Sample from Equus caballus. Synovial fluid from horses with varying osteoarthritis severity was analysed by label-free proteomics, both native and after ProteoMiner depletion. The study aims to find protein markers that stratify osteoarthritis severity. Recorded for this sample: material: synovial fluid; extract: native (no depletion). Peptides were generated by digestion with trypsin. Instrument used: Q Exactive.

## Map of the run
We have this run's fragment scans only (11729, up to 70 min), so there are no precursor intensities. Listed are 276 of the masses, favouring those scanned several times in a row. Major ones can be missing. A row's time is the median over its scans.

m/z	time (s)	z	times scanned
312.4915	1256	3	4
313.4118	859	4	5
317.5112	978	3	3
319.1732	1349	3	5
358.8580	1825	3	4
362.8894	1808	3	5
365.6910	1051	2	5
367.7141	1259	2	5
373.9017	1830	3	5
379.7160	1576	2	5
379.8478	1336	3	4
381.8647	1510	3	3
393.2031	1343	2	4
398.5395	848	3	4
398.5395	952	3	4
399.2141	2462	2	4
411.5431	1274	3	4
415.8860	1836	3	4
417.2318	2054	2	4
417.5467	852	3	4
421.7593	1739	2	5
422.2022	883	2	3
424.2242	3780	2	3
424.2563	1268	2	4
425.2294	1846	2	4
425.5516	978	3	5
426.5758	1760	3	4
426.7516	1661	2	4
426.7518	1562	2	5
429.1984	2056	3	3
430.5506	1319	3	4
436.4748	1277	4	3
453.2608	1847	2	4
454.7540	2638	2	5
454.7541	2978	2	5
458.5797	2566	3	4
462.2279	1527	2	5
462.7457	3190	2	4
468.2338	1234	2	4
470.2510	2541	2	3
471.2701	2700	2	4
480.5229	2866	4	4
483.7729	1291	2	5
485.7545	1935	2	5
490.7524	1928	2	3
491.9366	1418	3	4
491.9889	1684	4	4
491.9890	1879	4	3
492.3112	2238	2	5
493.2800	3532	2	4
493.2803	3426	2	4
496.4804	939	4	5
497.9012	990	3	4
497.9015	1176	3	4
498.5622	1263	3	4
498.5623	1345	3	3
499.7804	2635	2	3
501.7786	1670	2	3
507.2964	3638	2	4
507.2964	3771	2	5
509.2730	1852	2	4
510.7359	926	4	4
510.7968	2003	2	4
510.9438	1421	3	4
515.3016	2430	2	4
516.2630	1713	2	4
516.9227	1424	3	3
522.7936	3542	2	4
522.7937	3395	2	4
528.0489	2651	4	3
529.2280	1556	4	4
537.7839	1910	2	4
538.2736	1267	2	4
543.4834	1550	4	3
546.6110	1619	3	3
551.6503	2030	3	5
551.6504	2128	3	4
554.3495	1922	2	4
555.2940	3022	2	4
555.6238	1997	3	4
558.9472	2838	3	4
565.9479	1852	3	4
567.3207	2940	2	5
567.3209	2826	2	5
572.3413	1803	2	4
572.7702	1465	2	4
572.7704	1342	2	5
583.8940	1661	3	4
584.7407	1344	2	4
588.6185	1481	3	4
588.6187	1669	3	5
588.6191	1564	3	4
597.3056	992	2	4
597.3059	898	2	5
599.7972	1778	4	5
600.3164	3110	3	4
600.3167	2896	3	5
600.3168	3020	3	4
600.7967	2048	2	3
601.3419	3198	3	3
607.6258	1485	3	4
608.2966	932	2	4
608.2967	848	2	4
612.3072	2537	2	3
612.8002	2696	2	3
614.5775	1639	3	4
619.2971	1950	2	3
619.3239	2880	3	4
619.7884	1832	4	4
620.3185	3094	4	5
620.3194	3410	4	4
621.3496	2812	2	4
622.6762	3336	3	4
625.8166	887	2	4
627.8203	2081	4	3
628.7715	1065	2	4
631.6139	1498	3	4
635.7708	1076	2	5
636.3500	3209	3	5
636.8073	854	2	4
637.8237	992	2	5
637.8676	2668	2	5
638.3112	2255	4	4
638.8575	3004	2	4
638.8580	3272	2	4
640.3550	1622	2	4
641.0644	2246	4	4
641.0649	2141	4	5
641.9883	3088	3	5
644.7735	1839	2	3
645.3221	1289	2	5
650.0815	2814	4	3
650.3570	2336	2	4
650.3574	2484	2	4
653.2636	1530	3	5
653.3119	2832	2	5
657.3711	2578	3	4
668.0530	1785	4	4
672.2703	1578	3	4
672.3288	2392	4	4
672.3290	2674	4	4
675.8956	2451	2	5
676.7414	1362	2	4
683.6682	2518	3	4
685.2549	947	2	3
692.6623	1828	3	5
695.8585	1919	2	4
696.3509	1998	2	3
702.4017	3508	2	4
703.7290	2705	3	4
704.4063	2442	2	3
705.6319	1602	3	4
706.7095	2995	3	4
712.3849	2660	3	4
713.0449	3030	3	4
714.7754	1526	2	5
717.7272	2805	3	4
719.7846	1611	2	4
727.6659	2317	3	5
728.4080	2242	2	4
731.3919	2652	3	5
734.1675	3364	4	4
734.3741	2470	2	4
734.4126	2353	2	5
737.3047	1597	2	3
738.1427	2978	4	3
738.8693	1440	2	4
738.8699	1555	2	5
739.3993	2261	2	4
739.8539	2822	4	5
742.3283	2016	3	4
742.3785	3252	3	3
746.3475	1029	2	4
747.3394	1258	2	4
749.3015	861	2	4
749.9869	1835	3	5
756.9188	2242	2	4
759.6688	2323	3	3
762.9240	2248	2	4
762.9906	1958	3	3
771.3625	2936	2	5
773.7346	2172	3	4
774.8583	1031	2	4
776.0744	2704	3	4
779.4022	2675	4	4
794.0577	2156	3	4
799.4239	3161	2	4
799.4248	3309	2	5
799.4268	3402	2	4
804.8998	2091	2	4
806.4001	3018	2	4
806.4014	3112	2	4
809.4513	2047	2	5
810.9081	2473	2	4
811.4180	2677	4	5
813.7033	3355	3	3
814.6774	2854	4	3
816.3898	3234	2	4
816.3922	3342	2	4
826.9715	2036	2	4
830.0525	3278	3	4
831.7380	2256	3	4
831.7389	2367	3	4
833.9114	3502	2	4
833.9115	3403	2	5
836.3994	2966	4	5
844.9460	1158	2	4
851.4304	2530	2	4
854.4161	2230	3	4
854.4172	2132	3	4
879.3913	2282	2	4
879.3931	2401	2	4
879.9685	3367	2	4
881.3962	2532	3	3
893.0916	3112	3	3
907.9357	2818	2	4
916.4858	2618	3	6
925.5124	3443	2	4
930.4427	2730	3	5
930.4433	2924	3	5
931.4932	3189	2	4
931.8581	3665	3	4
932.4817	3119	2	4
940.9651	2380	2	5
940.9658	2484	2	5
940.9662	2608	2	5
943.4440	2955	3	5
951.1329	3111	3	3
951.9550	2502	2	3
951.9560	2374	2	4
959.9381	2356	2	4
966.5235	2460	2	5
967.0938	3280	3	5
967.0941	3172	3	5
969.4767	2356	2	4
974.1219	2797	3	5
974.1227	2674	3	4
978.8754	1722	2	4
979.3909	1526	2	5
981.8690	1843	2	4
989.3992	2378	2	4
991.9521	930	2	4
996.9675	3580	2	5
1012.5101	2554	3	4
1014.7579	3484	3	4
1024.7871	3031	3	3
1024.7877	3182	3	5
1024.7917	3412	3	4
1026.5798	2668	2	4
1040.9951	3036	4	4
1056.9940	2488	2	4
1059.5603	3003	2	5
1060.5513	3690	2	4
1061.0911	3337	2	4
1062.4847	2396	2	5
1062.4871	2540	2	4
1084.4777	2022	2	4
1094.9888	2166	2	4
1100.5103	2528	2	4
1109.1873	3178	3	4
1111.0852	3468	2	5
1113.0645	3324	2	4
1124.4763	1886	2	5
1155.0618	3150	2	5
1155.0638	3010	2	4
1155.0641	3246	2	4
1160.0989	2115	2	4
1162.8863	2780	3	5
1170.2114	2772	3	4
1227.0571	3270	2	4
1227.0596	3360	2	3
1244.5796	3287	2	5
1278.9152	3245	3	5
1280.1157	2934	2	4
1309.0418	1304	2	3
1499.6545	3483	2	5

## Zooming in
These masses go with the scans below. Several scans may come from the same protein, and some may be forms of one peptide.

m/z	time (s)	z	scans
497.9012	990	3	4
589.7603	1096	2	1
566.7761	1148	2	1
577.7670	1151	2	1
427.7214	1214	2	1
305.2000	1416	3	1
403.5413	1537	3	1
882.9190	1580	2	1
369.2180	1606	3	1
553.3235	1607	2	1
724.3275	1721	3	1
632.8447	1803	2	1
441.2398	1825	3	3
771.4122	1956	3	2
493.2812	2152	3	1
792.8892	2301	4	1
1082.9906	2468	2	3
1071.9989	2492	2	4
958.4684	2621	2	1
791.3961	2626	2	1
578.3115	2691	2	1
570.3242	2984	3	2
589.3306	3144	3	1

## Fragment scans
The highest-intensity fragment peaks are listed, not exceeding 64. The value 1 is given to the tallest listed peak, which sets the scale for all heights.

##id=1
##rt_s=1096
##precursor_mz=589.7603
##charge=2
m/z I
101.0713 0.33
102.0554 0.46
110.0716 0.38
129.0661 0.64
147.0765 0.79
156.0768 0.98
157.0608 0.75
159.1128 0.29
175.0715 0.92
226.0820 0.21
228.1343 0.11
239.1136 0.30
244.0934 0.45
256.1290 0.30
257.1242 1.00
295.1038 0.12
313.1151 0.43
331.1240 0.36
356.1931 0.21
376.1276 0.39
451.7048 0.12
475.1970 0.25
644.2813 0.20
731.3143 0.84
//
What each peak is:
101.0713	imm Q
110.0716	imm H
147.0765	a2
156.0768	y1
157.0608	b2-H2O
175.0715	b2
228.1343	internal QV
239.1136	y2-H2O
244.0934	b3-H2O
257.1242	y2
331.1240	b4-H2O
356.1931	y3
376.1276	internal SC[Carbamidomethyl]Q
475.1970	internal VSC[Carbamidomethyl]Q
644.2813	y5
731.3143	y6
Top candidate: SSSSVSC[Carbamidomethyl]QVTH
Conf.: 99%
Source protein: Immmunoglobulin lambda light chain variable region (IGL, A0A0A1E6F3)

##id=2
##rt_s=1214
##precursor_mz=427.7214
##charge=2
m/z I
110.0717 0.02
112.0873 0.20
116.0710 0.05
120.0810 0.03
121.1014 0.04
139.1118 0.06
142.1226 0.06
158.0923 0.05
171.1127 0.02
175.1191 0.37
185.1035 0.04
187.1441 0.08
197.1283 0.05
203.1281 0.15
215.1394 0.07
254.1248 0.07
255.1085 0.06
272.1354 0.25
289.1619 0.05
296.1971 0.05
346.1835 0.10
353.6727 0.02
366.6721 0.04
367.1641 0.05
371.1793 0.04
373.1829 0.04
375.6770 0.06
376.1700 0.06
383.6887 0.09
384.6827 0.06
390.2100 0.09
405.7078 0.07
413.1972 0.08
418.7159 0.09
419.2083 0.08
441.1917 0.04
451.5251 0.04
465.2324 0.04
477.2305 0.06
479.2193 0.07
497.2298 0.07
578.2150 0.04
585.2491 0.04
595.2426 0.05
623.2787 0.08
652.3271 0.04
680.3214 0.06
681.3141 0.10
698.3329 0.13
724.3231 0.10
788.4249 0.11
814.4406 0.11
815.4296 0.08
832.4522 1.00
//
What each peak is:
112.0873	imm R-NH3
158.0923	y1-NH3
175.1191	y1
187.1441	a2
197.1283	b2-H2O
215.1394	b2
272.1354	y2-NH3
289.1619	y2
296.1971	b3-H2O
371.1793	y6 2+
373.1829	y3-NH3
390.2100	y3
418.7159	p-H2O 2+
419.2083	p-NH3 2+
465.2324	b4
623.2787	y5-NH3
652.3271	a6
680.3214	b6
724.3231	y6-NH3
Top candidate: LTVETNR with a sodium ion in place of a proton (+21.982 Da) (unlocalised)
Conf.: 90%
Source protein: Immunoglobulin heavy constant mu (IGHM, A0A5F5PLA4)

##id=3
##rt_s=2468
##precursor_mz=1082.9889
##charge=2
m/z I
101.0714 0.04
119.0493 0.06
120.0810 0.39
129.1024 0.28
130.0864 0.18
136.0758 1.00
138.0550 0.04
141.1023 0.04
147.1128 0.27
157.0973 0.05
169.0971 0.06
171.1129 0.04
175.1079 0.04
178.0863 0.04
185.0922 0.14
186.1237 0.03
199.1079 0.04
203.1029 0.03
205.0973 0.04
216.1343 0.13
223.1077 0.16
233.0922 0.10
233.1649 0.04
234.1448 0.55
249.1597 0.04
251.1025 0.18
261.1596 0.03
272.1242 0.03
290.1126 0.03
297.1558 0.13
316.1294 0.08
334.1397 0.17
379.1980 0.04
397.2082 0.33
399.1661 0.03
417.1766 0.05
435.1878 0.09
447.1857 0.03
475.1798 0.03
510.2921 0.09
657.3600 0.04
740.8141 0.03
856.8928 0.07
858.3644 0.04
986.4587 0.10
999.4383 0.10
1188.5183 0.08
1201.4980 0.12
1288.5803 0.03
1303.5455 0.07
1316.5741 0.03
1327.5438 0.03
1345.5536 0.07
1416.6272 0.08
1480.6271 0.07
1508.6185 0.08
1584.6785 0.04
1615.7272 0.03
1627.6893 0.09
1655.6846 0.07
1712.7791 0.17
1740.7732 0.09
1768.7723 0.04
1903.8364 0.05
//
What each peak is:
101.0714	imm Q
120.0810	imm F
129.1024	y1-H2O
130.0864	y1-NH3
136.0758	imm Y
141.1023	internal PA-CO
147.1128	y1
169.0971	internal PA
171.1129	internal TP-CO
175.1079	internal TT-CO
185.0922	internal TT-H2O
199.1079	internal TP
203.1029	internal TT
216.1343	y2-H2O
223.1077	a2
233.0922	b2-H2O
233.1649	internal FL-CO
234.1448	y2
251.1025	b2
261.1596	internal FL
297.1558	internal PAQ
334.1397	b3-H2O
379.1980	y3-H2O
397.2082	y3
435.1878	b4-H2O
510.2921	y4
657.3600	y5
856.8928	y15 2+
1188.5183	y10
1201.4980	b11
1303.5455	y11
1327.5438	b13-H2O
1345.5536	b13
1416.6272	y12
1480.6271	a14
1508.6185	b14
1615.7272	y14
1627.6893	a15
1655.6846	b15
1712.7791	y15
1740.7732	a16
1768.7723	b16
Top candidate: YSTTPAQLDSDGSYFLYSK with a sodium ion in place of a proton (+21.982 Da); the site is not settled
Conf.: 90%
Source protein: Immunoglobulin heavy constant mu (IGHM, A0A5F5PLA4)

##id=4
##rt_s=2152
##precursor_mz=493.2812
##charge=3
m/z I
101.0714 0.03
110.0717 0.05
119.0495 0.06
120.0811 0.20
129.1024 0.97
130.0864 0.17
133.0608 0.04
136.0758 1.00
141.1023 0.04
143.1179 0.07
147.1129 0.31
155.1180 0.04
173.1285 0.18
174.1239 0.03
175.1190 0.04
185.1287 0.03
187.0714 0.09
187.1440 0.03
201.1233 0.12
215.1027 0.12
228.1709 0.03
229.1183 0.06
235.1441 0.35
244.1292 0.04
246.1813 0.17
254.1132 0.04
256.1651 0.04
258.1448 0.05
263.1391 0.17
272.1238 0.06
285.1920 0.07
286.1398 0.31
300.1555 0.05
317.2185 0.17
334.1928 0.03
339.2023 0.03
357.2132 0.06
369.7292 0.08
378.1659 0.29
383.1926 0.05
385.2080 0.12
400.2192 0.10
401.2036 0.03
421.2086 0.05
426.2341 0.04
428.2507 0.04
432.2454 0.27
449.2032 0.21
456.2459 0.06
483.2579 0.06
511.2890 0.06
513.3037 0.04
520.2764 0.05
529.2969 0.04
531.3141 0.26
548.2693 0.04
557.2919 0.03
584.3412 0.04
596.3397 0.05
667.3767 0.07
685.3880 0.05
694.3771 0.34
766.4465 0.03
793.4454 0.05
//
What each peak is:
129.1024	a1
130.0864	y1-NH3
136.0758	imm Y
147.1129	y1
173.1285	internal TV-CO
185.1287	internal LA
187.0714	internal DA
201.1233	internal TV
215.1027	internal VD
228.1709	y2-H2O
229.1183	internal DL
235.1441	internal VY-CO
244.1292	internal KD
246.1813	y2
263.1391	internal VY
285.1920	b2
286.1398	internal VDA
300.1555	internal DLA
317.2185	y3
334.1928	b6-H2O 2+
357.2132	internal KDL
378.1659	internal YVD
383.1926	b3-NH3
385.2080	internal VDAV
400.2192	b3
401.2036	internal DLAT
428.2507	internal KDLA
432.2454	y4
449.2032	internal YVDA
513.3037	b4
531.3141	y5
584.3412	b5
667.3767	b6-H2O
685.3880	b6
694.3771	y6
766.4465	b7-H2O
793.4454	y7
Top candidate: [Carbamidomethyl]-VKDLATVYVDAVK
Conf.: 60%
Competing matches: VK[Carbamidomethyl]DLATVYVDAVK, 15%
Source protein: Apolipoprotein A-I (APOA1, A0A9L0RR06), if the peptide is right

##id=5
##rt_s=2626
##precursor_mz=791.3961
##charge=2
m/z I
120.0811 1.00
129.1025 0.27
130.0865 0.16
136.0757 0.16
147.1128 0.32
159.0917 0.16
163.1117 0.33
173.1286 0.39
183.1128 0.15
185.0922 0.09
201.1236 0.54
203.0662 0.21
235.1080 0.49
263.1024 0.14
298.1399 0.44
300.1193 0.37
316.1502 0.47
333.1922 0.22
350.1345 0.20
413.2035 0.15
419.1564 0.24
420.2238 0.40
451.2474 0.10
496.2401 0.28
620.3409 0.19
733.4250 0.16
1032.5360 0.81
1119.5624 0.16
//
What each peak is:
120.0811	imm F
129.1025	y1-H2O
130.0865	y1-NH3
147.1128	y1
159.0917	imm W
173.1286	a2
183.1128	b2-H2O
185.0922	internal SP
201.1236	b2
203.0662	internal SD
235.1080	internal FS
263.1024	internal DF
298.1399	b3-H2O
300.1193	internal PSD
316.1502	b3
333.1922	y2
350.1345	internal SDF
413.2035	internal PSDL
420.2238	y3
620.3409	y5
733.4250	y6
1032.5360	y9
1119.5624	y10
Top candidate: ISDFSPSDLTVSWK
Conf.: 99%
Source protein: Immmunoglobulin lambda light chain variable region (IGL, A0A0A1E6F3)

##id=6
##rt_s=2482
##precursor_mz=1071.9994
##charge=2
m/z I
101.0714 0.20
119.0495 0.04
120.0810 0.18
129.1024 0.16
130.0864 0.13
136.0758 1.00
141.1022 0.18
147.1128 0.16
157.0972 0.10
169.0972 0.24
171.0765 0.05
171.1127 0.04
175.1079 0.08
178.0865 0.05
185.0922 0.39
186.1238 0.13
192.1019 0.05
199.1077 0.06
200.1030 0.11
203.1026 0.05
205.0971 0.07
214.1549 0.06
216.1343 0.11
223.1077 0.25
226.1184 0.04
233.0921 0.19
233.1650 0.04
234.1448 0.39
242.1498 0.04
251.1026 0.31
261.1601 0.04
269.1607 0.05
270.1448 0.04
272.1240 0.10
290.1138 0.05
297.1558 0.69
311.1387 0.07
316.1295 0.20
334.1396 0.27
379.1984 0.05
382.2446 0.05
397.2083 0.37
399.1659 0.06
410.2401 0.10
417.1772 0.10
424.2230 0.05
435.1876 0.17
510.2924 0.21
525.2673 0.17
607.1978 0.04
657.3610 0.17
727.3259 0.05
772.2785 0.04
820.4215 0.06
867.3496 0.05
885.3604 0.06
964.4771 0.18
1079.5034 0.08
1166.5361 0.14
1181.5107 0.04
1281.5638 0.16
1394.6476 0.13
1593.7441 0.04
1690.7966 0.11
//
Compared with scan 3, the neutral mass is about 21.98 Da lighter. Recurring here: that scan's b2, y1, y2, y3, y4 and y5. Shifted by that mass: scan 3's y10 to 1166.5361, y11 to 1281.5638, y12 to 1394.6476, y14 to 1593.7441, y15 to 1690.7966.
What each peak is:
101.0714	imm Q
120.0810	imm F
129.1024	y1-H2O
130.0864	y1-NH3
136.0758	imm Y
141.1022	internal PA-CO
147.1128	y1
169.0972	internal PA
171.1127	internal TP-CO
175.1079	internal TT-CO
185.0922	internal TT-H2O
199.1077	internal TP
200.1030	internal AQ
203.1026	internal TT
214.1549	internal QL-CO
216.1343	y2-H2O
223.1077	a2
233.0921	b2-H2O
233.1650	internal FL-CO
234.1448	y2
242.1498	internal QL
251.1026	b2
261.1601	internal FL
270.1448	internal TPA
297.1558	internal PAQ
311.1387	internal YF
334.1396	b3-H2O
379.1984	y3-H2O
397.2083	y3
410.2401	internal PAQL
424.2230	internal YFL
435.1876	b4-H2O
510.2924	y4
525.2673	internal PAQLD
657.3610	y5
820.4215	y6
964.4771	y8
1079.5034	y9
1166.5361	y10
1281.5638	y11
1394.6476	y12
1593.7441	y14
1690.7966	y15
Top candidate: YSTTPAQLDSDGSYFLYSK
Conf.: 99%
Source protein: Immunoglobulin heavy constant mu (IGHM, A0A5F5PLA4)

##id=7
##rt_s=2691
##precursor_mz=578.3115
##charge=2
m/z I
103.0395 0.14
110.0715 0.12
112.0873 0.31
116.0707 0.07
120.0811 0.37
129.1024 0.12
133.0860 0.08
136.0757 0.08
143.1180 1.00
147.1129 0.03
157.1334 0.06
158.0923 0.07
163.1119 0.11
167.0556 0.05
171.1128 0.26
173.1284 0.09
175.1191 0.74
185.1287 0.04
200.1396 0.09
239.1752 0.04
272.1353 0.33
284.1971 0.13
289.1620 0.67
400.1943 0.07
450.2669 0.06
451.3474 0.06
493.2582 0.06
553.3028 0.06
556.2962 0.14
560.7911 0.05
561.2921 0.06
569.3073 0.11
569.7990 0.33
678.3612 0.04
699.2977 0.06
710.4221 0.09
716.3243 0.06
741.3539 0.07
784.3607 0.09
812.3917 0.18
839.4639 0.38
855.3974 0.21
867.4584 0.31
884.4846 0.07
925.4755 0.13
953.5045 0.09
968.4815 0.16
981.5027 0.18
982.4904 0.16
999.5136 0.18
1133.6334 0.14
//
What each peak is: nothing assigned
Top candidate: no reliable match

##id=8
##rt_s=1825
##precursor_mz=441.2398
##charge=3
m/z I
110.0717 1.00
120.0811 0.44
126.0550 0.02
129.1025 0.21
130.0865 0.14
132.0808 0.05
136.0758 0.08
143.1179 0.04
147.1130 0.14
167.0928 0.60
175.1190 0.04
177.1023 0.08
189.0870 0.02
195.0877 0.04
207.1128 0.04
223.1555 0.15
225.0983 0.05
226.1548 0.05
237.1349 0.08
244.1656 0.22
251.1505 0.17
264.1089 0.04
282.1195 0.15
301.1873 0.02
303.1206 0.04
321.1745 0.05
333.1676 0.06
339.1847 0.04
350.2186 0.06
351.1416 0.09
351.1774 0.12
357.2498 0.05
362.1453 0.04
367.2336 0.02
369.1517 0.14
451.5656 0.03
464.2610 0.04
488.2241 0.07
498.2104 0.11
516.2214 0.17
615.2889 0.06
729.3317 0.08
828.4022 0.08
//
What each peak is:
110.0717	imm H
120.0811	imm F
129.1025	y1-H2O
130.0865	y1-NH3
147.1130	y1
167.0928	a1
195.0877	b1
223.1555	internal HL-CO
226.1548	y2-H2O
237.1349	internal VH
244.1656	y2
251.1505	internal HL
264.1089	b2-H2O
282.1195	b2
350.2186	internal VHL
351.1416	b3-H2O
351.1774	internal NVH
357.2498	y3
369.1517	b3
464.2610	internal NVHL
488.2241	a4
498.2104	b4-H2O
516.2214	b4
615.2889	b5
729.3317	b6
828.4022	b7
Top candidate: [Carbamidomethyl]-HSSFVNVHLPK
Conf.: 60%
Competing matches: H[Carbamidomethyl]SSFVNVHLPK, 30%
Source protein: Serpin family A member 1 (SERPINA1, A0A5F5PRE7)

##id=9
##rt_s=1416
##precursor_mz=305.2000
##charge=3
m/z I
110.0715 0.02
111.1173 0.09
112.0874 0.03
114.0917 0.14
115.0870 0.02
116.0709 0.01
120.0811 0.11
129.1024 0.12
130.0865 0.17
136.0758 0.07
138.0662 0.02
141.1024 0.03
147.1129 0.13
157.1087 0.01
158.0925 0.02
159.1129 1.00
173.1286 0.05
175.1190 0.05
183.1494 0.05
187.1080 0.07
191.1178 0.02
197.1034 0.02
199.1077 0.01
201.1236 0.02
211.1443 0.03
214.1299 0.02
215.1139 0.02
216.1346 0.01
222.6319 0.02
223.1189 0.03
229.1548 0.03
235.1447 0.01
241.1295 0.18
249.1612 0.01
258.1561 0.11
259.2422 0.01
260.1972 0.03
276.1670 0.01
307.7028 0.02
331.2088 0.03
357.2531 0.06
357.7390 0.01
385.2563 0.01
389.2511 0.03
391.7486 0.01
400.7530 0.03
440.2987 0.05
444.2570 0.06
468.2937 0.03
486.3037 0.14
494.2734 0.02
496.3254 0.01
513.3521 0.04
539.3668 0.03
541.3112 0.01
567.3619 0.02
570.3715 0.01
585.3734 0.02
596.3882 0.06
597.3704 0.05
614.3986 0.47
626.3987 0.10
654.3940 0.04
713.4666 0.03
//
What each peak is:
112.0874	imm R-NH3
129.1024	y1-H2O
130.0865	y1-NH3
147.1129	y1
173.1286	a2
201.1236	b2
260.1972	y2
307.7028	y5 2+
357.2531	y3
391.7486	y7-H2O 2+
400.7530	y7 2+
444.2570	internal SVTR
468.2937	internal TRPL
496.3254	y4-NH3
513.3521	y4
596.3882	y5-H2O
597.3704	y5-NH3
614.3986	y5
626.3987	a6
654.3940	b6
713.4666	y6
Top candidate: ISVTRPLK
Conf.: 99%
Source protein: Complement factor B (CFB, A0A3Q2IDD2)

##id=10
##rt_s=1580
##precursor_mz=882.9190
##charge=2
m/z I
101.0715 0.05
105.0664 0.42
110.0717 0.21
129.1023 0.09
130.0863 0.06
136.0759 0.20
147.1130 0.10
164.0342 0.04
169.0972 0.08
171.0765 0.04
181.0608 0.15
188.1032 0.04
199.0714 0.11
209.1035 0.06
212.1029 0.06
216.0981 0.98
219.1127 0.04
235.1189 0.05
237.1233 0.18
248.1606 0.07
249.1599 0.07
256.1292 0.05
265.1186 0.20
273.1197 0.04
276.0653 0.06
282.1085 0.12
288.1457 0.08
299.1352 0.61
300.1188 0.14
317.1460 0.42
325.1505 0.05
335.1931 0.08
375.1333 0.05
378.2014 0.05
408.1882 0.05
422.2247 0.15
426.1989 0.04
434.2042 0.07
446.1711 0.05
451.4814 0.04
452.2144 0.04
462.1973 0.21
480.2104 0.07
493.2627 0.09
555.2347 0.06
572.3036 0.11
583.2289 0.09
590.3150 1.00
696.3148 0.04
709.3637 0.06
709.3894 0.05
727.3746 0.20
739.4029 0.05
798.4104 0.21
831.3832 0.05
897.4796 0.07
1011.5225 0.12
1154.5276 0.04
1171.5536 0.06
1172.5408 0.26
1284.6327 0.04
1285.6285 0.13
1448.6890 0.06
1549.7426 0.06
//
What each peak is:
101.0715	imm Q
110.0717	imm H
129.1023	y1-H2O
130.0863	y1-NH3
136.0759	imm Y
147.1130	y1
169.0972	internal PA
188.1032	a2
199.0714	b2-NH3
209.1035	internal AH
216.0981	b2
235.1189	internal HP
237.1233	internal TY-CO
248.1606	y2
256.1292	internal PAS
265.1186	internal TY
276.0653	internal C[Carbamidomethyl]N[Deamidated]
299.1352	b3-H2O
300.1188	b3-NH3
317.1460	b3
335.1931	y3
375.1333	internal C[Carbamidomethyl]N[Deamidated]V
378.2014	internal TYI
422.2247	y4
446.1711	internal C[Carbamidomethyl]N[Deamidated]VA
452.2144	a4
462.1973	b4-H2O
480.2104	b4
493.2627	y5
572.3036	y6-H2O
590.3150	y6
709.3637	y7-H2O
727.3746	y7
798.4104	y8
897.4796	y9
1154.5276	y11-H2O
1172.5408	y11
1285.6285	y12
1448.6890	y13
1549.7426	y14
Top candidate: SQTYIC[Carbamidomethyl]N[Deamidated]VAHPASSTK
Conf.: 55%
Source protein: Immunoglobulin heavy constant mu (IGHM, A0A5F5PLA4), if the peptide is right

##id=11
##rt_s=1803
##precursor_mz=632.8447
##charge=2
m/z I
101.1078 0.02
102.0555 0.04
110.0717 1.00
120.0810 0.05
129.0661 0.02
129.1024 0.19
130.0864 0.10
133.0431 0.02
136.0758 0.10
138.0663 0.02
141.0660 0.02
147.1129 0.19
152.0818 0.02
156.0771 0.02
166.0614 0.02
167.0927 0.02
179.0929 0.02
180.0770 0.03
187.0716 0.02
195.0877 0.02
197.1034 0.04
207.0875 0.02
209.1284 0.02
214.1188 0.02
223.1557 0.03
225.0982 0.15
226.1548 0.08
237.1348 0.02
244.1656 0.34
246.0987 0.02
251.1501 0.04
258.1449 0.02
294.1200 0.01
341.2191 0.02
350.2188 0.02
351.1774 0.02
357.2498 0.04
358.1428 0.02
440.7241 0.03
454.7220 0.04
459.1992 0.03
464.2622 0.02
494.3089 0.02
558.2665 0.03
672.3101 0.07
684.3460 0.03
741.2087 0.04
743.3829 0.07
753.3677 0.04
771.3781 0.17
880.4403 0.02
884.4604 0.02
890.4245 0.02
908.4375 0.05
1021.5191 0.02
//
What each peak is:
101.1078	imm K
110.0717	imm H
120.0810	imm F
129.1024	y1-H2O
130.0864	y1-NH3
147.1129	y1
197.1034	a2
207.0875	b2-H2O
214.1188	internal VN
223.1557	internal HL-CO
225.0982	b2
226.1548	y2-H2O
237.1348	internal VH
244.1656	y2
251.1501	internal HL
294.1200	b3-H2O
350.2188	internal VHL
351.1774	internal NVH
357.2498	y3
454.7220	b8 2+
459.1992	b4
464.2622	internal NVHL
494.3089	y4
558.2665	b5
672.3101	b6
743.3829	a7
753.3677	b7-H2O
771.3781	b7
880.4403	a8
890.4245	b8-H2O
908.4375	b8
1021.5191	b9
Top candidate: HSSFVNVHLPK
Conf.: 99%
Source protein: Serpin family A member 1 (SERPINA1, A0A5F5PRE7)

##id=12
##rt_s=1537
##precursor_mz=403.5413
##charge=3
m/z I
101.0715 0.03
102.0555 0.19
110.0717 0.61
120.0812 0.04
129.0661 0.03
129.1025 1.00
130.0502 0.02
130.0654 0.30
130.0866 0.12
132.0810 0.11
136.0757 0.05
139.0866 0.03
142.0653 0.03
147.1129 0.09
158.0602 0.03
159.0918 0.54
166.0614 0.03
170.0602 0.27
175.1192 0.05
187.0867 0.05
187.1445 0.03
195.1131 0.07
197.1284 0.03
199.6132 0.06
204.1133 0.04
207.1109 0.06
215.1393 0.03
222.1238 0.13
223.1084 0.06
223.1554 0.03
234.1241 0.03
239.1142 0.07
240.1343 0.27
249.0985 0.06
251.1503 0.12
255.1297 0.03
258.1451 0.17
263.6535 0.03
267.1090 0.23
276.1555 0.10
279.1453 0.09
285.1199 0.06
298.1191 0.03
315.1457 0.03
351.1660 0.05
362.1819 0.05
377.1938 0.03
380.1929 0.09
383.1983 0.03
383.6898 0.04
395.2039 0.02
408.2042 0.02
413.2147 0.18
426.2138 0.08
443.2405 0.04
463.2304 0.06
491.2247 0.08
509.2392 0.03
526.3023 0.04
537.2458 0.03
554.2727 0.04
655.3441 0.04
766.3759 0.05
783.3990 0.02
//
What each peak is:
101.0715	imm Q
102.0555	imm E
110.0717	imm H
129.1025	y1-H2O
130.0866	y1-NH3
147.1129	y1
159.0918	imm W
207.1109	y3 2+
222.1238	b2-H2O
223.1084	b2-NH3
223.1554	internal LH-CO
239.1142	internal HE-CO
240.1343	b2
249.0985	internal HE-H2O
251.1503	internal LH
258.1451	y2-H2O
263.6535	y4 2+
267.1090	internal HE
276.1555	y2
315.1457	internal WQ
362.1819	internal ELH-H2O
380.1929	internal ELH
383.1983	y6-H2O 2+
383.6898	y6-NH3 2+
395.2039	y3-H2O
408.2042	b3-H2O
413.2147	y3
426.2138	b3
443.2405	internal KWQ
509.2392	internal ELHE
526.3023	y4
537.2458	b4-NH3
554.2727	b4
655.3441	y5
766.3759	y6-NH3
783.3990	y6
Top candidate: [Gln->pyro-Glu]-QKWQELHEK
Conf.: 99%
Source protein: Apolipoprotein A-I (APOA1, A0A9L0RR06)

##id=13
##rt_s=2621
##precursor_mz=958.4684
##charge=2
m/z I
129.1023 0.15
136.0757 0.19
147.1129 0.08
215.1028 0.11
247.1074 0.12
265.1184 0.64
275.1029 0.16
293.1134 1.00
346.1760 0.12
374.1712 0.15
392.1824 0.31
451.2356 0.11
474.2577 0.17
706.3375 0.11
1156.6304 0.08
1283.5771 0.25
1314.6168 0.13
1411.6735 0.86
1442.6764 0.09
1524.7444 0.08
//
What each peak is:
129.1023	y1-H2O
136.0757	imm Y
147.1129	y1
265.1184	a2
275.1029	b2-H2O
293.1134	b2
374.1712	b3-H2O
392.1824	b3
474.2577	y4
706.3375	y12 2+
1314.6168	y11
1411.6735	y12
1442.6764	b12
1524.7444	y13
Top candidate: EYVLPSFEVQVEPTEK with a sodium ion in place of a proton (+21.982 Da) (unlocalised)
Conf.: 40%
Source protein: Complement C3 (C3, A0A9L0RG95), if the peptide is right

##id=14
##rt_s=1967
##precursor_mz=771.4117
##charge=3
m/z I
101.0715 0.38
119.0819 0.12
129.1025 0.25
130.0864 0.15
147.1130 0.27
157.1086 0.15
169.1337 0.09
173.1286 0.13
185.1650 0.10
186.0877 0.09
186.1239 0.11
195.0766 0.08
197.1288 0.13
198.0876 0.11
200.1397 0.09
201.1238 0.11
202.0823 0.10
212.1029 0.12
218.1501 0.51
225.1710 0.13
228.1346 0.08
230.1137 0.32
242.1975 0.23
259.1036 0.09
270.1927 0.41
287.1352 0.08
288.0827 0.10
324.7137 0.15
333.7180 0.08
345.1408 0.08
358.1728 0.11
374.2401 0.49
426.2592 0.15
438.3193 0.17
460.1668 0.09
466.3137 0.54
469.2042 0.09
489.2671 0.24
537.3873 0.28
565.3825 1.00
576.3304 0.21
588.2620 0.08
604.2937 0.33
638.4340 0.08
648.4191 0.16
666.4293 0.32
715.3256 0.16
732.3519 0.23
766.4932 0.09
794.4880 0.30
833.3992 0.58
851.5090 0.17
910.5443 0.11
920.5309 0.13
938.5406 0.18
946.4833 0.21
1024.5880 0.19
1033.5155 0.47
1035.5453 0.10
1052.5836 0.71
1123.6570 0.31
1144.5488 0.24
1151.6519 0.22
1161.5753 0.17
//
What each peak is:
101.0715	imm Q
129.1025	y1-H2O
130.0864	y1-NH3
147.1130	y1
169.1337	internal PV-CO
186.0877	internal QG
197.1288	internal PV
200.1397	y2-H2O
201.1238	y2-NH3
202.0823	internal SN
212.1029	internal TQ-H2O
218.1501	y2
228.1346	internal VQ
230.1137	internal TQ
242.1975	a2
259.1036	internal GSN
270.1927	b2
287.1352	internal TQG
288.0827	internal DDG
324.7137	b6-H2O 2+
333.7180	b6 2+
345.1408	internal TQD
358.1728	internal GSNV
374.2401	y4
426.2592	b8 2+
438.3193	a4
460.1668	internal TQDD
466.3137	b4
489.2671	y5
537.3873	a5
565.3825	b5
576.3304	b11 2+
604.2937	y6
638.4340	a6
648.4191	b6-H2O
666.4293	b6
715.3256	y7-NH3
732.3519	y7
766.4932	a7
794.4880	b7
833.3992	y8
851.5090	b8
910.5443	a9
920.5309	b9-H2O
938.5406	b9
946.4833	y9
1024.5880	a10
1033.5155	y10
1052.5836	b10
1123.6570	a11
1144.5488	y11-NH3
1151.6519	b11
1161.5753	y11
Top candidate: RIPVVTQGSNVQSLTQDDGVAK
Conf.: 99%
Source protein: Complement C3 (C3, A0A9L0RG95)

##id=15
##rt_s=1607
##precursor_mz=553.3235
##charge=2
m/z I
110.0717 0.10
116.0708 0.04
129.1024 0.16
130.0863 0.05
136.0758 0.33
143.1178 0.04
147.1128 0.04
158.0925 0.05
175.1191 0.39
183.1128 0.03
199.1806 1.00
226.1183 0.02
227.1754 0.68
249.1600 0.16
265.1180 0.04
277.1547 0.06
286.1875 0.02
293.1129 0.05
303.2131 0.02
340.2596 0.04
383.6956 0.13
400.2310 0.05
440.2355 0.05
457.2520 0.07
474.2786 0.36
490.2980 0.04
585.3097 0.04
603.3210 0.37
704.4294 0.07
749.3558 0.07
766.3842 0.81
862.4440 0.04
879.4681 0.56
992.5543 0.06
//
What each peak is:
136.0758	imm Y
158.0925	y1-NH3
175.1191	y1
199.1806	a2
227.1754	b2
249.1600	internal IY-CO
265.1180	internal YE-CO
277.1547	internal IY
286.1875	y2-NH3
293.1129	internal YE
303.2131	y2
340.2596	b3
383.6956	y6 2+
400.2310	y3-NH3
440.2355	y7 2+
457.2520	y4-NH3
474.2786	y4
585.3097	y5-H2O
603.3210	y5
749.3558	y6-NH3
766.3842	y6
862.4440	y7-NH3
879.4681	y7
992.5543	y8
Top candidate: LLIYEGNKR
Conf.: 99%
Source protein: a variant or close relative of Immmunoglobulin lambda light chain variable region (IGL, A0A0A1E6K4)

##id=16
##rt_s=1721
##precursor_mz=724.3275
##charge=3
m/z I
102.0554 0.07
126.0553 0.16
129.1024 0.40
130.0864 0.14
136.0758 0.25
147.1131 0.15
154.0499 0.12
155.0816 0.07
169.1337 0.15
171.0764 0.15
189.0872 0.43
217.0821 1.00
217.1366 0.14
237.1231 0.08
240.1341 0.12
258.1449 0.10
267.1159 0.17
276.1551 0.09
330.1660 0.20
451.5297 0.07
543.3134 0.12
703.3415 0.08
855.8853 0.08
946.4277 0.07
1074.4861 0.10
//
What each peak is:
102.0554	imm E
129.1024	y1-H2O
130.0864	y1-NH3
136.0758	imm Y
147.1131	y1
155.0816	internal GP
189.0872	a2
217.0821	b2
258.1449	y2-H2O
276.1551	y2
330.1660	b3
543.3134	y5
703.3415	y6
855.8853	y14 2+
946.4277	y8
1074.4861	y9
Top candidate: SEIMYTDEKQDQC[Carbamidomethyl]GPLEK
Conf.: 99%
Source protein: Lipocalin/cytosolic fatty-acid binding domain-containing protein (LOC100050100, A0A9L0RPN5)

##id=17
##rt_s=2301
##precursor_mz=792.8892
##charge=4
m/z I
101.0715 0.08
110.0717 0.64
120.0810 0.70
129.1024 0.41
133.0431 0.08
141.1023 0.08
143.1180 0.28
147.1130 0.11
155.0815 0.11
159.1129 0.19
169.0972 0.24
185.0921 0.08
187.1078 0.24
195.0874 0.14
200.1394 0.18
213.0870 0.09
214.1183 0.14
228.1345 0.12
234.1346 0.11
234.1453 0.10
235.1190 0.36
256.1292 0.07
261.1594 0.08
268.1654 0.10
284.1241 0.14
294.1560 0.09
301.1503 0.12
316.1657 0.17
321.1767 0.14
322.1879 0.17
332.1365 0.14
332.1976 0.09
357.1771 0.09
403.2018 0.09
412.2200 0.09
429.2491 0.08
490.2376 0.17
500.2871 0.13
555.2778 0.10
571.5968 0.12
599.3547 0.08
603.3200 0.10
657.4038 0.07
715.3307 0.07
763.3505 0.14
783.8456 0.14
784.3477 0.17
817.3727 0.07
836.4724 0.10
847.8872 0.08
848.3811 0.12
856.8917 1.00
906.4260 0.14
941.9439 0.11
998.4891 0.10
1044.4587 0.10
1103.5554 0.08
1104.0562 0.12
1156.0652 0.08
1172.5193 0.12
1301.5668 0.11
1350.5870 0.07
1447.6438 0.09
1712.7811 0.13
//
What each peak is:
101.0715	imm Q
110.0717	imm H
120.0810	imm F
133.0431	imm C(cam)
155.0815	internal PG
159.1129	a2
169.0972	b2-H2O
185.0921	internal SP
187.1078	b2
200.1394	internal NL-CO
214.1183	internal VN
228.1345	internal NL
256.1292	internal SPA
261.1594	internal FL
268.1654	b3-H2O
284.1241	internal PGE
301.1503	internal SVN
316.1657	internal PAF
332.1976	internal AFL
357.1771	internal NLE
403.2018	y4
412.2200	internal PGEK
429.2491	internal PAFL
490.2376	y5
500.2871	internal PAFLA
571.5968	y16 3+
599.3547	internal PAFLAV
603.3200	y6
715.3307	y13 2+
763.3505	y7
847.8872	y16-H2O 2+
848.3811	y16-NH3 2+
856.8917	y16 2+
906.4260	y17 2+
941.9439	y18 2+
998.4891	y19 2+
1044.4587	y10
1156.0652	y22 2+
1172.5193	y11
1301.5668	y12
1712.7811	y16
Top candidate: VSVNLEESPAFLAVPGEKEQGSHC[Carbamidomethyl]ISGNGR
Conf.: 90%
Source protein: Alpha-2-macroglobulin (A2M, F6RI47)

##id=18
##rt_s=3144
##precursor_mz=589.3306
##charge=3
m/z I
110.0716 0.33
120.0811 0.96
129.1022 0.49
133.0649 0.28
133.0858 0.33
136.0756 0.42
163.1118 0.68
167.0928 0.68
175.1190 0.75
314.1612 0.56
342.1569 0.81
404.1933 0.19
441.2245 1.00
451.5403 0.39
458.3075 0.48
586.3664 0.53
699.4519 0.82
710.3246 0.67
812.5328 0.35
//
What each peak is:
110.0716	imm H
120.0811	imm F
167.0928	a1
175.1190	y1
314.1612	a2
342.1569	b2
404.1933	b7 2+
441.2245	b3
458.3075	y4
586.3664	y5
699.4519	y6
710.3246	b6
812.5328	y7
Top candidate: [Carbamidomethyl]-HFVPGDPFLLQALVR
Conf.: 40%
Competing matches: H[Carbamidomethyl]FVPGDPFLLQALVR, 30%
Source protein: C4a anaphylatoxin (LOC100059239, A0A9L0R7H5), if the peptide is right

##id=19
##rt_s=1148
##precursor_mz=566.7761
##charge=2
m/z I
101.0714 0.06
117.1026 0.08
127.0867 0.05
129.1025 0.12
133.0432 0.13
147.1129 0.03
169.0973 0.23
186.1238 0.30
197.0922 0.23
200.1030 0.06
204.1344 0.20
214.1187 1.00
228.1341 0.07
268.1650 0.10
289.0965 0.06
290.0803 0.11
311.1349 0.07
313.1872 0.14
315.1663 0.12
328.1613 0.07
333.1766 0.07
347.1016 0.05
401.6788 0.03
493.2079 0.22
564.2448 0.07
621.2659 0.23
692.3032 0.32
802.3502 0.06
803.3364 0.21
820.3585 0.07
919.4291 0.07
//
What each peak is:
101.0714	imm Q
129.1025	y1-H2O
133.0432	imm C(cam)
147.1129	y1
186.1238	a2
197.0922	b2-NH3
200.1030	internal QA
204.1344	y2
214.1187	b2
228.1341	internal VQ
289.0965	internal GAC[Carbamidomethyl]
290.0803	internal C[Carbamidomethyl]E
311.1349	y6 2+
313.1872	b3
315.1663	y3-H2O
328.1613	internal QAGA
333.1766	y3
347.1016	internal C[Carbamidomethyl]EG
401.6788	y8-H2O 2+
493.2079	y4
564.2448	y5
621.2659	y6
692.3032	y7
802.3502	y8-H2O
803.3364	y8-NH3
820.3585	y8
919.4291	y9
Top candidate: VNVQAGAC[Carbamidomethyl]EGK
Conf.: 99%
Source protein: C4a anaphylatoxin (LOC100059239, A0A9L0R7H5)

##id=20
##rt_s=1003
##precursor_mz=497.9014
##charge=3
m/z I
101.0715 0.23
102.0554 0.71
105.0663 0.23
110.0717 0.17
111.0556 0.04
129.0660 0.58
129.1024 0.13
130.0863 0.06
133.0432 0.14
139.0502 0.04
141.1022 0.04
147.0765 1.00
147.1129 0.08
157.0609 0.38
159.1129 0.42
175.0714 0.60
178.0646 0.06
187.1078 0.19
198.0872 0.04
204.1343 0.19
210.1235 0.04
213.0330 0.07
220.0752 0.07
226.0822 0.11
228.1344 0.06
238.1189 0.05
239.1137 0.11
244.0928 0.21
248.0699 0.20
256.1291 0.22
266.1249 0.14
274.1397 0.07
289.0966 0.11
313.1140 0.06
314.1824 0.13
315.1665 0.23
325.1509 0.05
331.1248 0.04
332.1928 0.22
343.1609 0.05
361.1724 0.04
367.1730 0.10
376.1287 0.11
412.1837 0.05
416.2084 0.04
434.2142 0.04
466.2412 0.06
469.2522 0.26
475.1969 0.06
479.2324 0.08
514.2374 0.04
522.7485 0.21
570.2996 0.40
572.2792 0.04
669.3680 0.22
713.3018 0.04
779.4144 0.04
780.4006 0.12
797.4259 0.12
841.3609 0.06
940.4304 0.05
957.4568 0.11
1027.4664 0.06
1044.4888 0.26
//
Relative to scan 1, the neutral mass is about 313.18 Da heavier. Shared peaks include scan 1's b2. Shifted by that mass: scan 1's y1 to 469.2522 (y4 here), y2 to 570.2996 (y5 here), y3 to 669.3680 (y6 here), y5 to 957.4568 (y8 here), y6 to 1044.4888 (y9 here).
What each peak is:
101.0715	imm Q
110.0717	imm H
129.1024	y1-H2O
130.0863	y1-NH3
133.0432	imm C(cam)
147.0765	a2
147.1129	y1
157.0609	b2-H2O
175.0714	b2
187.1078	y2-NH3
204.1343	y2
220.0752	internal SC[Carbamidomethyl]-CO
228.1344	internal QV
239.1137	internal TH
244.0928	b3-H2O
248.0699	internal SC[Carbamidomethyl]
256.1291	internal SSV-H2O
266.1249	internal HQ
274.1397	internal SSV
289.0966	internal C[Carbamidomethyl]Q
314.1824	y3-H2O
315.1665	y3-NH3
331.1248	b4-H2O
332.1928	y3
361.1724	internal SSSV
367.1730	internal THQ
376.1287	internal SC[Carbamidomethyl]Q
466.2412	internal QVTH
469.2522	y4
475.1969	internal VSC[Carbamidomethyl]Q
479.2324	y8 2+
514.2374	y9-NH3 2+
522.7485	y9 2+
570.2996	y5
572.2792	y10 2+
669.3680	y6
779.4144	y7-H2O
780.4006	y7-NH3
797.4259	y7
940.4304	y8-NH3
957.4568	y8
1027.4664	y9-NH3
1044.4888	y9
Top candidate: SSSSVSC[Carbamidomethyl]QVTHQGK
Conf.: 99%
Source protein: Immmunoglobulin lambda light chain variable region (IGL, A0A0A1E6F3)

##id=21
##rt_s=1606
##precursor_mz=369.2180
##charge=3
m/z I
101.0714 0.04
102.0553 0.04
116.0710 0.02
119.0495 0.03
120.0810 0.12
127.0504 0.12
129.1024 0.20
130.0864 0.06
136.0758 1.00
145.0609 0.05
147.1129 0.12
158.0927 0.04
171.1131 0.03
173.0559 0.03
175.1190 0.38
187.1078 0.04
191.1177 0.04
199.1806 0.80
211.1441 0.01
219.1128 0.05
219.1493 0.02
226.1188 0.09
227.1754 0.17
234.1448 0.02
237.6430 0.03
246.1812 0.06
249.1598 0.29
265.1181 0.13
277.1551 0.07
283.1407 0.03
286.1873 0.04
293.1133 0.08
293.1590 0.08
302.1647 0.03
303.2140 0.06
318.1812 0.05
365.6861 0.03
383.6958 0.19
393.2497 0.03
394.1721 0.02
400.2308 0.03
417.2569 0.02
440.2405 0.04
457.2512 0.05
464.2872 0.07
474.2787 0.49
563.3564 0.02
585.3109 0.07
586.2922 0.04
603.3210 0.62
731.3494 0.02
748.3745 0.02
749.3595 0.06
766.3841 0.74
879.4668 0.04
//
The same neutral mass as scan 15, at another charge and at about the same time. Recurring here: scan 15's y1, y2, y4, y5, y6, y6 2+, y7 and y7 2+.
What each peak is:
102.0553	imm E
136.0758	imm Y
158.0927	y1-NH3
175.1190	y1
199.1806	a2
227.1754	b2
237.6430	y4 2+
249.1598	internal IY-CO
265.1181	internal YE-CO
277.1551	internal IY
286.1873	y2-NH3
293.1133	internal YE
293.1590	y5-H2O 2+
302.1647	y5 2+
303.2140	y2
383.6958	y6 2+
400.2308	y3-NH3
417.2569	y3
440.2405	y7 2+
457.2512	y4-NH3
474.2787	y4
585.3109	y5-H2O
586.2922	y5-NH3
603.3210	y5
748.3745	y6-H2O
749.3595	y6-NH3
766.3841	y6
879.4668	y7
Top candidate: LLIYEGNKR
Conf.: 99%
Source protein: a variant or close relative of Immmunoglobulin lambda light chain variable region (IGL, A0A0A1E6K4)

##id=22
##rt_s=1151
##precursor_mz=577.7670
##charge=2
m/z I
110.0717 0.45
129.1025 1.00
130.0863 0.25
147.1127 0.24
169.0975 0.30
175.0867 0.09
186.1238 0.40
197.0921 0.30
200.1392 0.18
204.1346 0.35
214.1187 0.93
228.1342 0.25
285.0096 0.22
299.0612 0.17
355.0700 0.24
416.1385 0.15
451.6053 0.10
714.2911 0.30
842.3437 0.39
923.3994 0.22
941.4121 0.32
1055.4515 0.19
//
Relative to scan 19, this peptide measures about 21.98 Da heavier. The peaks in common include that scan's b2, y1 and y2. Shifted by that mass: scan 19's y7 to 714.2911, y8 to 842.3437, y9 to 941.4121.
What each peak is:
129.1025	y1-H2O
130.0863	y1-NH3
147.1127	y1
186.1238	a2
197.0921	b2-NH3
200.1392	internal VQ-CO
204.1346	y2
214.1187	b2
228.1342	internal VQ
714.2911	y7
842.3437	y8
923.3994	y9-H2O
941.4121	y9
1055.4515	y10
Top candidate: VNVQAGAC[Carbamidomethyl]EGK with a sodium ion in place of a proton (+21.982 Da); the site is not settled
Conf.: 90%
Source protein: C4a anaphylatoxin (LOC100059239, A0A9L0R7H5)

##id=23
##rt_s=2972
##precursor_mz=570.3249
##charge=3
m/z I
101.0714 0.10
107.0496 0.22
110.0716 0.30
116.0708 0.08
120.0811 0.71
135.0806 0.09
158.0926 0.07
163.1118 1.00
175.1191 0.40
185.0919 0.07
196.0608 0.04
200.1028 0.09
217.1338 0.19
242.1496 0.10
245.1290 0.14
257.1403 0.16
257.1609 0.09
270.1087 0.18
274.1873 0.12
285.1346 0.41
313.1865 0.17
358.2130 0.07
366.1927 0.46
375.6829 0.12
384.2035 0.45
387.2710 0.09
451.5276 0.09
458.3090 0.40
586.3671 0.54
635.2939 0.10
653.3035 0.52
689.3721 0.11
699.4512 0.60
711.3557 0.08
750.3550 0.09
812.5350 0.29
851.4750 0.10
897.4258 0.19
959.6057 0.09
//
What each peak is:
101.0714	imm Q
110.0716	imm H
120.0811	imm F
158.0926	y1-NH3
175.1191	y1
200.1028	internal QA
217.1338	internal PF-CO
242.1496	internal LQ
245.1290	internal PF
257.1403	a2
257.1609	y2-NH3
270.1087	internal PGD
274.1873	y2
285.1346	b2
313.1865	internal LQA
358.2130	internal PFL
366.1927	b3-H2O
375.6829	b7 2+
384.2035	b3
387.2710	y3
458.3090	y4
586.3671	y5
635.2939	b6-H2O
653.3035	b6
699.4512	y6
750.3550	b7
812.5350	y7
897.4258	b8
959.6057	y8
Top candidate: HFVPGDPFLLQALVR
Conf.: 99%
Source protein: C4a anaphylatoxin (LOC100059239, A0A9L0R7H5)

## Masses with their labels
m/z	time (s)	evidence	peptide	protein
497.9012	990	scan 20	SSSSVSC[Carbamidomethyl]QVTHQGK	IGL
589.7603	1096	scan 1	SSSSVSC[Carbamidomethyl]QVTH	IGL
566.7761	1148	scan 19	VNVQAGAC[Carbamidomethyl]EGK	C4a anaphylatoxin (A0A9L0R7H5)
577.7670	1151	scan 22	VNVQAGAC[Carbamidomethyl]EGK plus a sodium ion in place of a proton (+21.982 Da), site not determined	C4a anaphylatoxin (A0A9L0R7H5)
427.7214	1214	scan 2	LTVETNR, carrying a sodium ion in place of a proton (+21.982 Da) at an undetermined site	IGHM
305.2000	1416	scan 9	ISVTRPLK	CFB
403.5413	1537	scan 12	[Gln->pyro-Glu]-QKWQELHEK	APOA1
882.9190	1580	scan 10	SQTYIC[Carbamidomethyl]N[Deamidated]VAHPASSTK (uncertain)	IGHM, if the peptide is right
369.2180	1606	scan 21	LLIYEGNKR	a variant or close relative of IGL
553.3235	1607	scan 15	LLIYEGNKR	a variant or close relative of IGL
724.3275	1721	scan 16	SEIMYTDEKQDQC[Carbamidomethyl]GPLEK	Lipocalin/cytosolic fatty-acid binding domain-containing protein (A0A9L0RPN5)
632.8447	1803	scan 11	HSSFVNVHLPK	SERPINA1
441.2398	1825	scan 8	[Carbamidomethyl]-HSSFVNVHLPK (site uncertain)	SERPINA1
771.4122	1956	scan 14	RIPVVTQGSNVQSLTQDDGVAK	Complement C3 (A0A9L0RG95)
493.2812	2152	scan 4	[Carbamidomethyl]-VKDLATVYVDAVK (uncertain)	APOA1, if the peptide is right
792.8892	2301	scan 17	VSVNLEESPAFLAVPGEKEQGSHC[Carbamidomethyl]ISGNGR	A2M
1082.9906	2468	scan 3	YSTTPAQLDSDGSYFLYSK + a sodium ion in place of a proton (+21.982 Da) (site open)	IGHM
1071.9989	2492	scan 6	YSTTPAQLDSDGSYFLYSK	IGHM
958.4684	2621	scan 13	EYVLPSFEVQVEPTEK + a sodium ion in place of a proton (+21.982 Da) (site open) (only a guess)	Complement C3 (A0A9L0RG95), if the peptide is right
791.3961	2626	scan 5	ISDFSPSDLTVSWK	IGL
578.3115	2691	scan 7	not assigned	-
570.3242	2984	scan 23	HFVPGDPFLLQALVR	C4a anaphylatoxin (A0A9L0R7H5)
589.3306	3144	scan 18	[Carbamidomethyl]-HFVPGDPFLLQALVR (only a guess)	C4a anaphylatoxin (A0A9L0R7H5), if the peptide is right

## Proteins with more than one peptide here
- Scans 1, 5 and 20: 3 peptides of Immmunoglobulin lambda light chain variable region (IGL, A0A0A1E6F3). These scans cover residues 160-173 and 211-224 of its 225 residues.
- Scans 2, 3 and 6: 2 peptides of Immunoglobulin heavy constant mu (IGHM, A0A5F5PLA4). These scans cover residues 400-425 of its 525 residues. Scan 10 may belong here too.
- Scans 19, 22 and 23: 2 peptides of C4a anaphylatoxin (LOC100059239, A0A9L0R7H5). These scans cover residues 377-391 and 560-570 of its 1744 residues. Scan 18 may belong here too.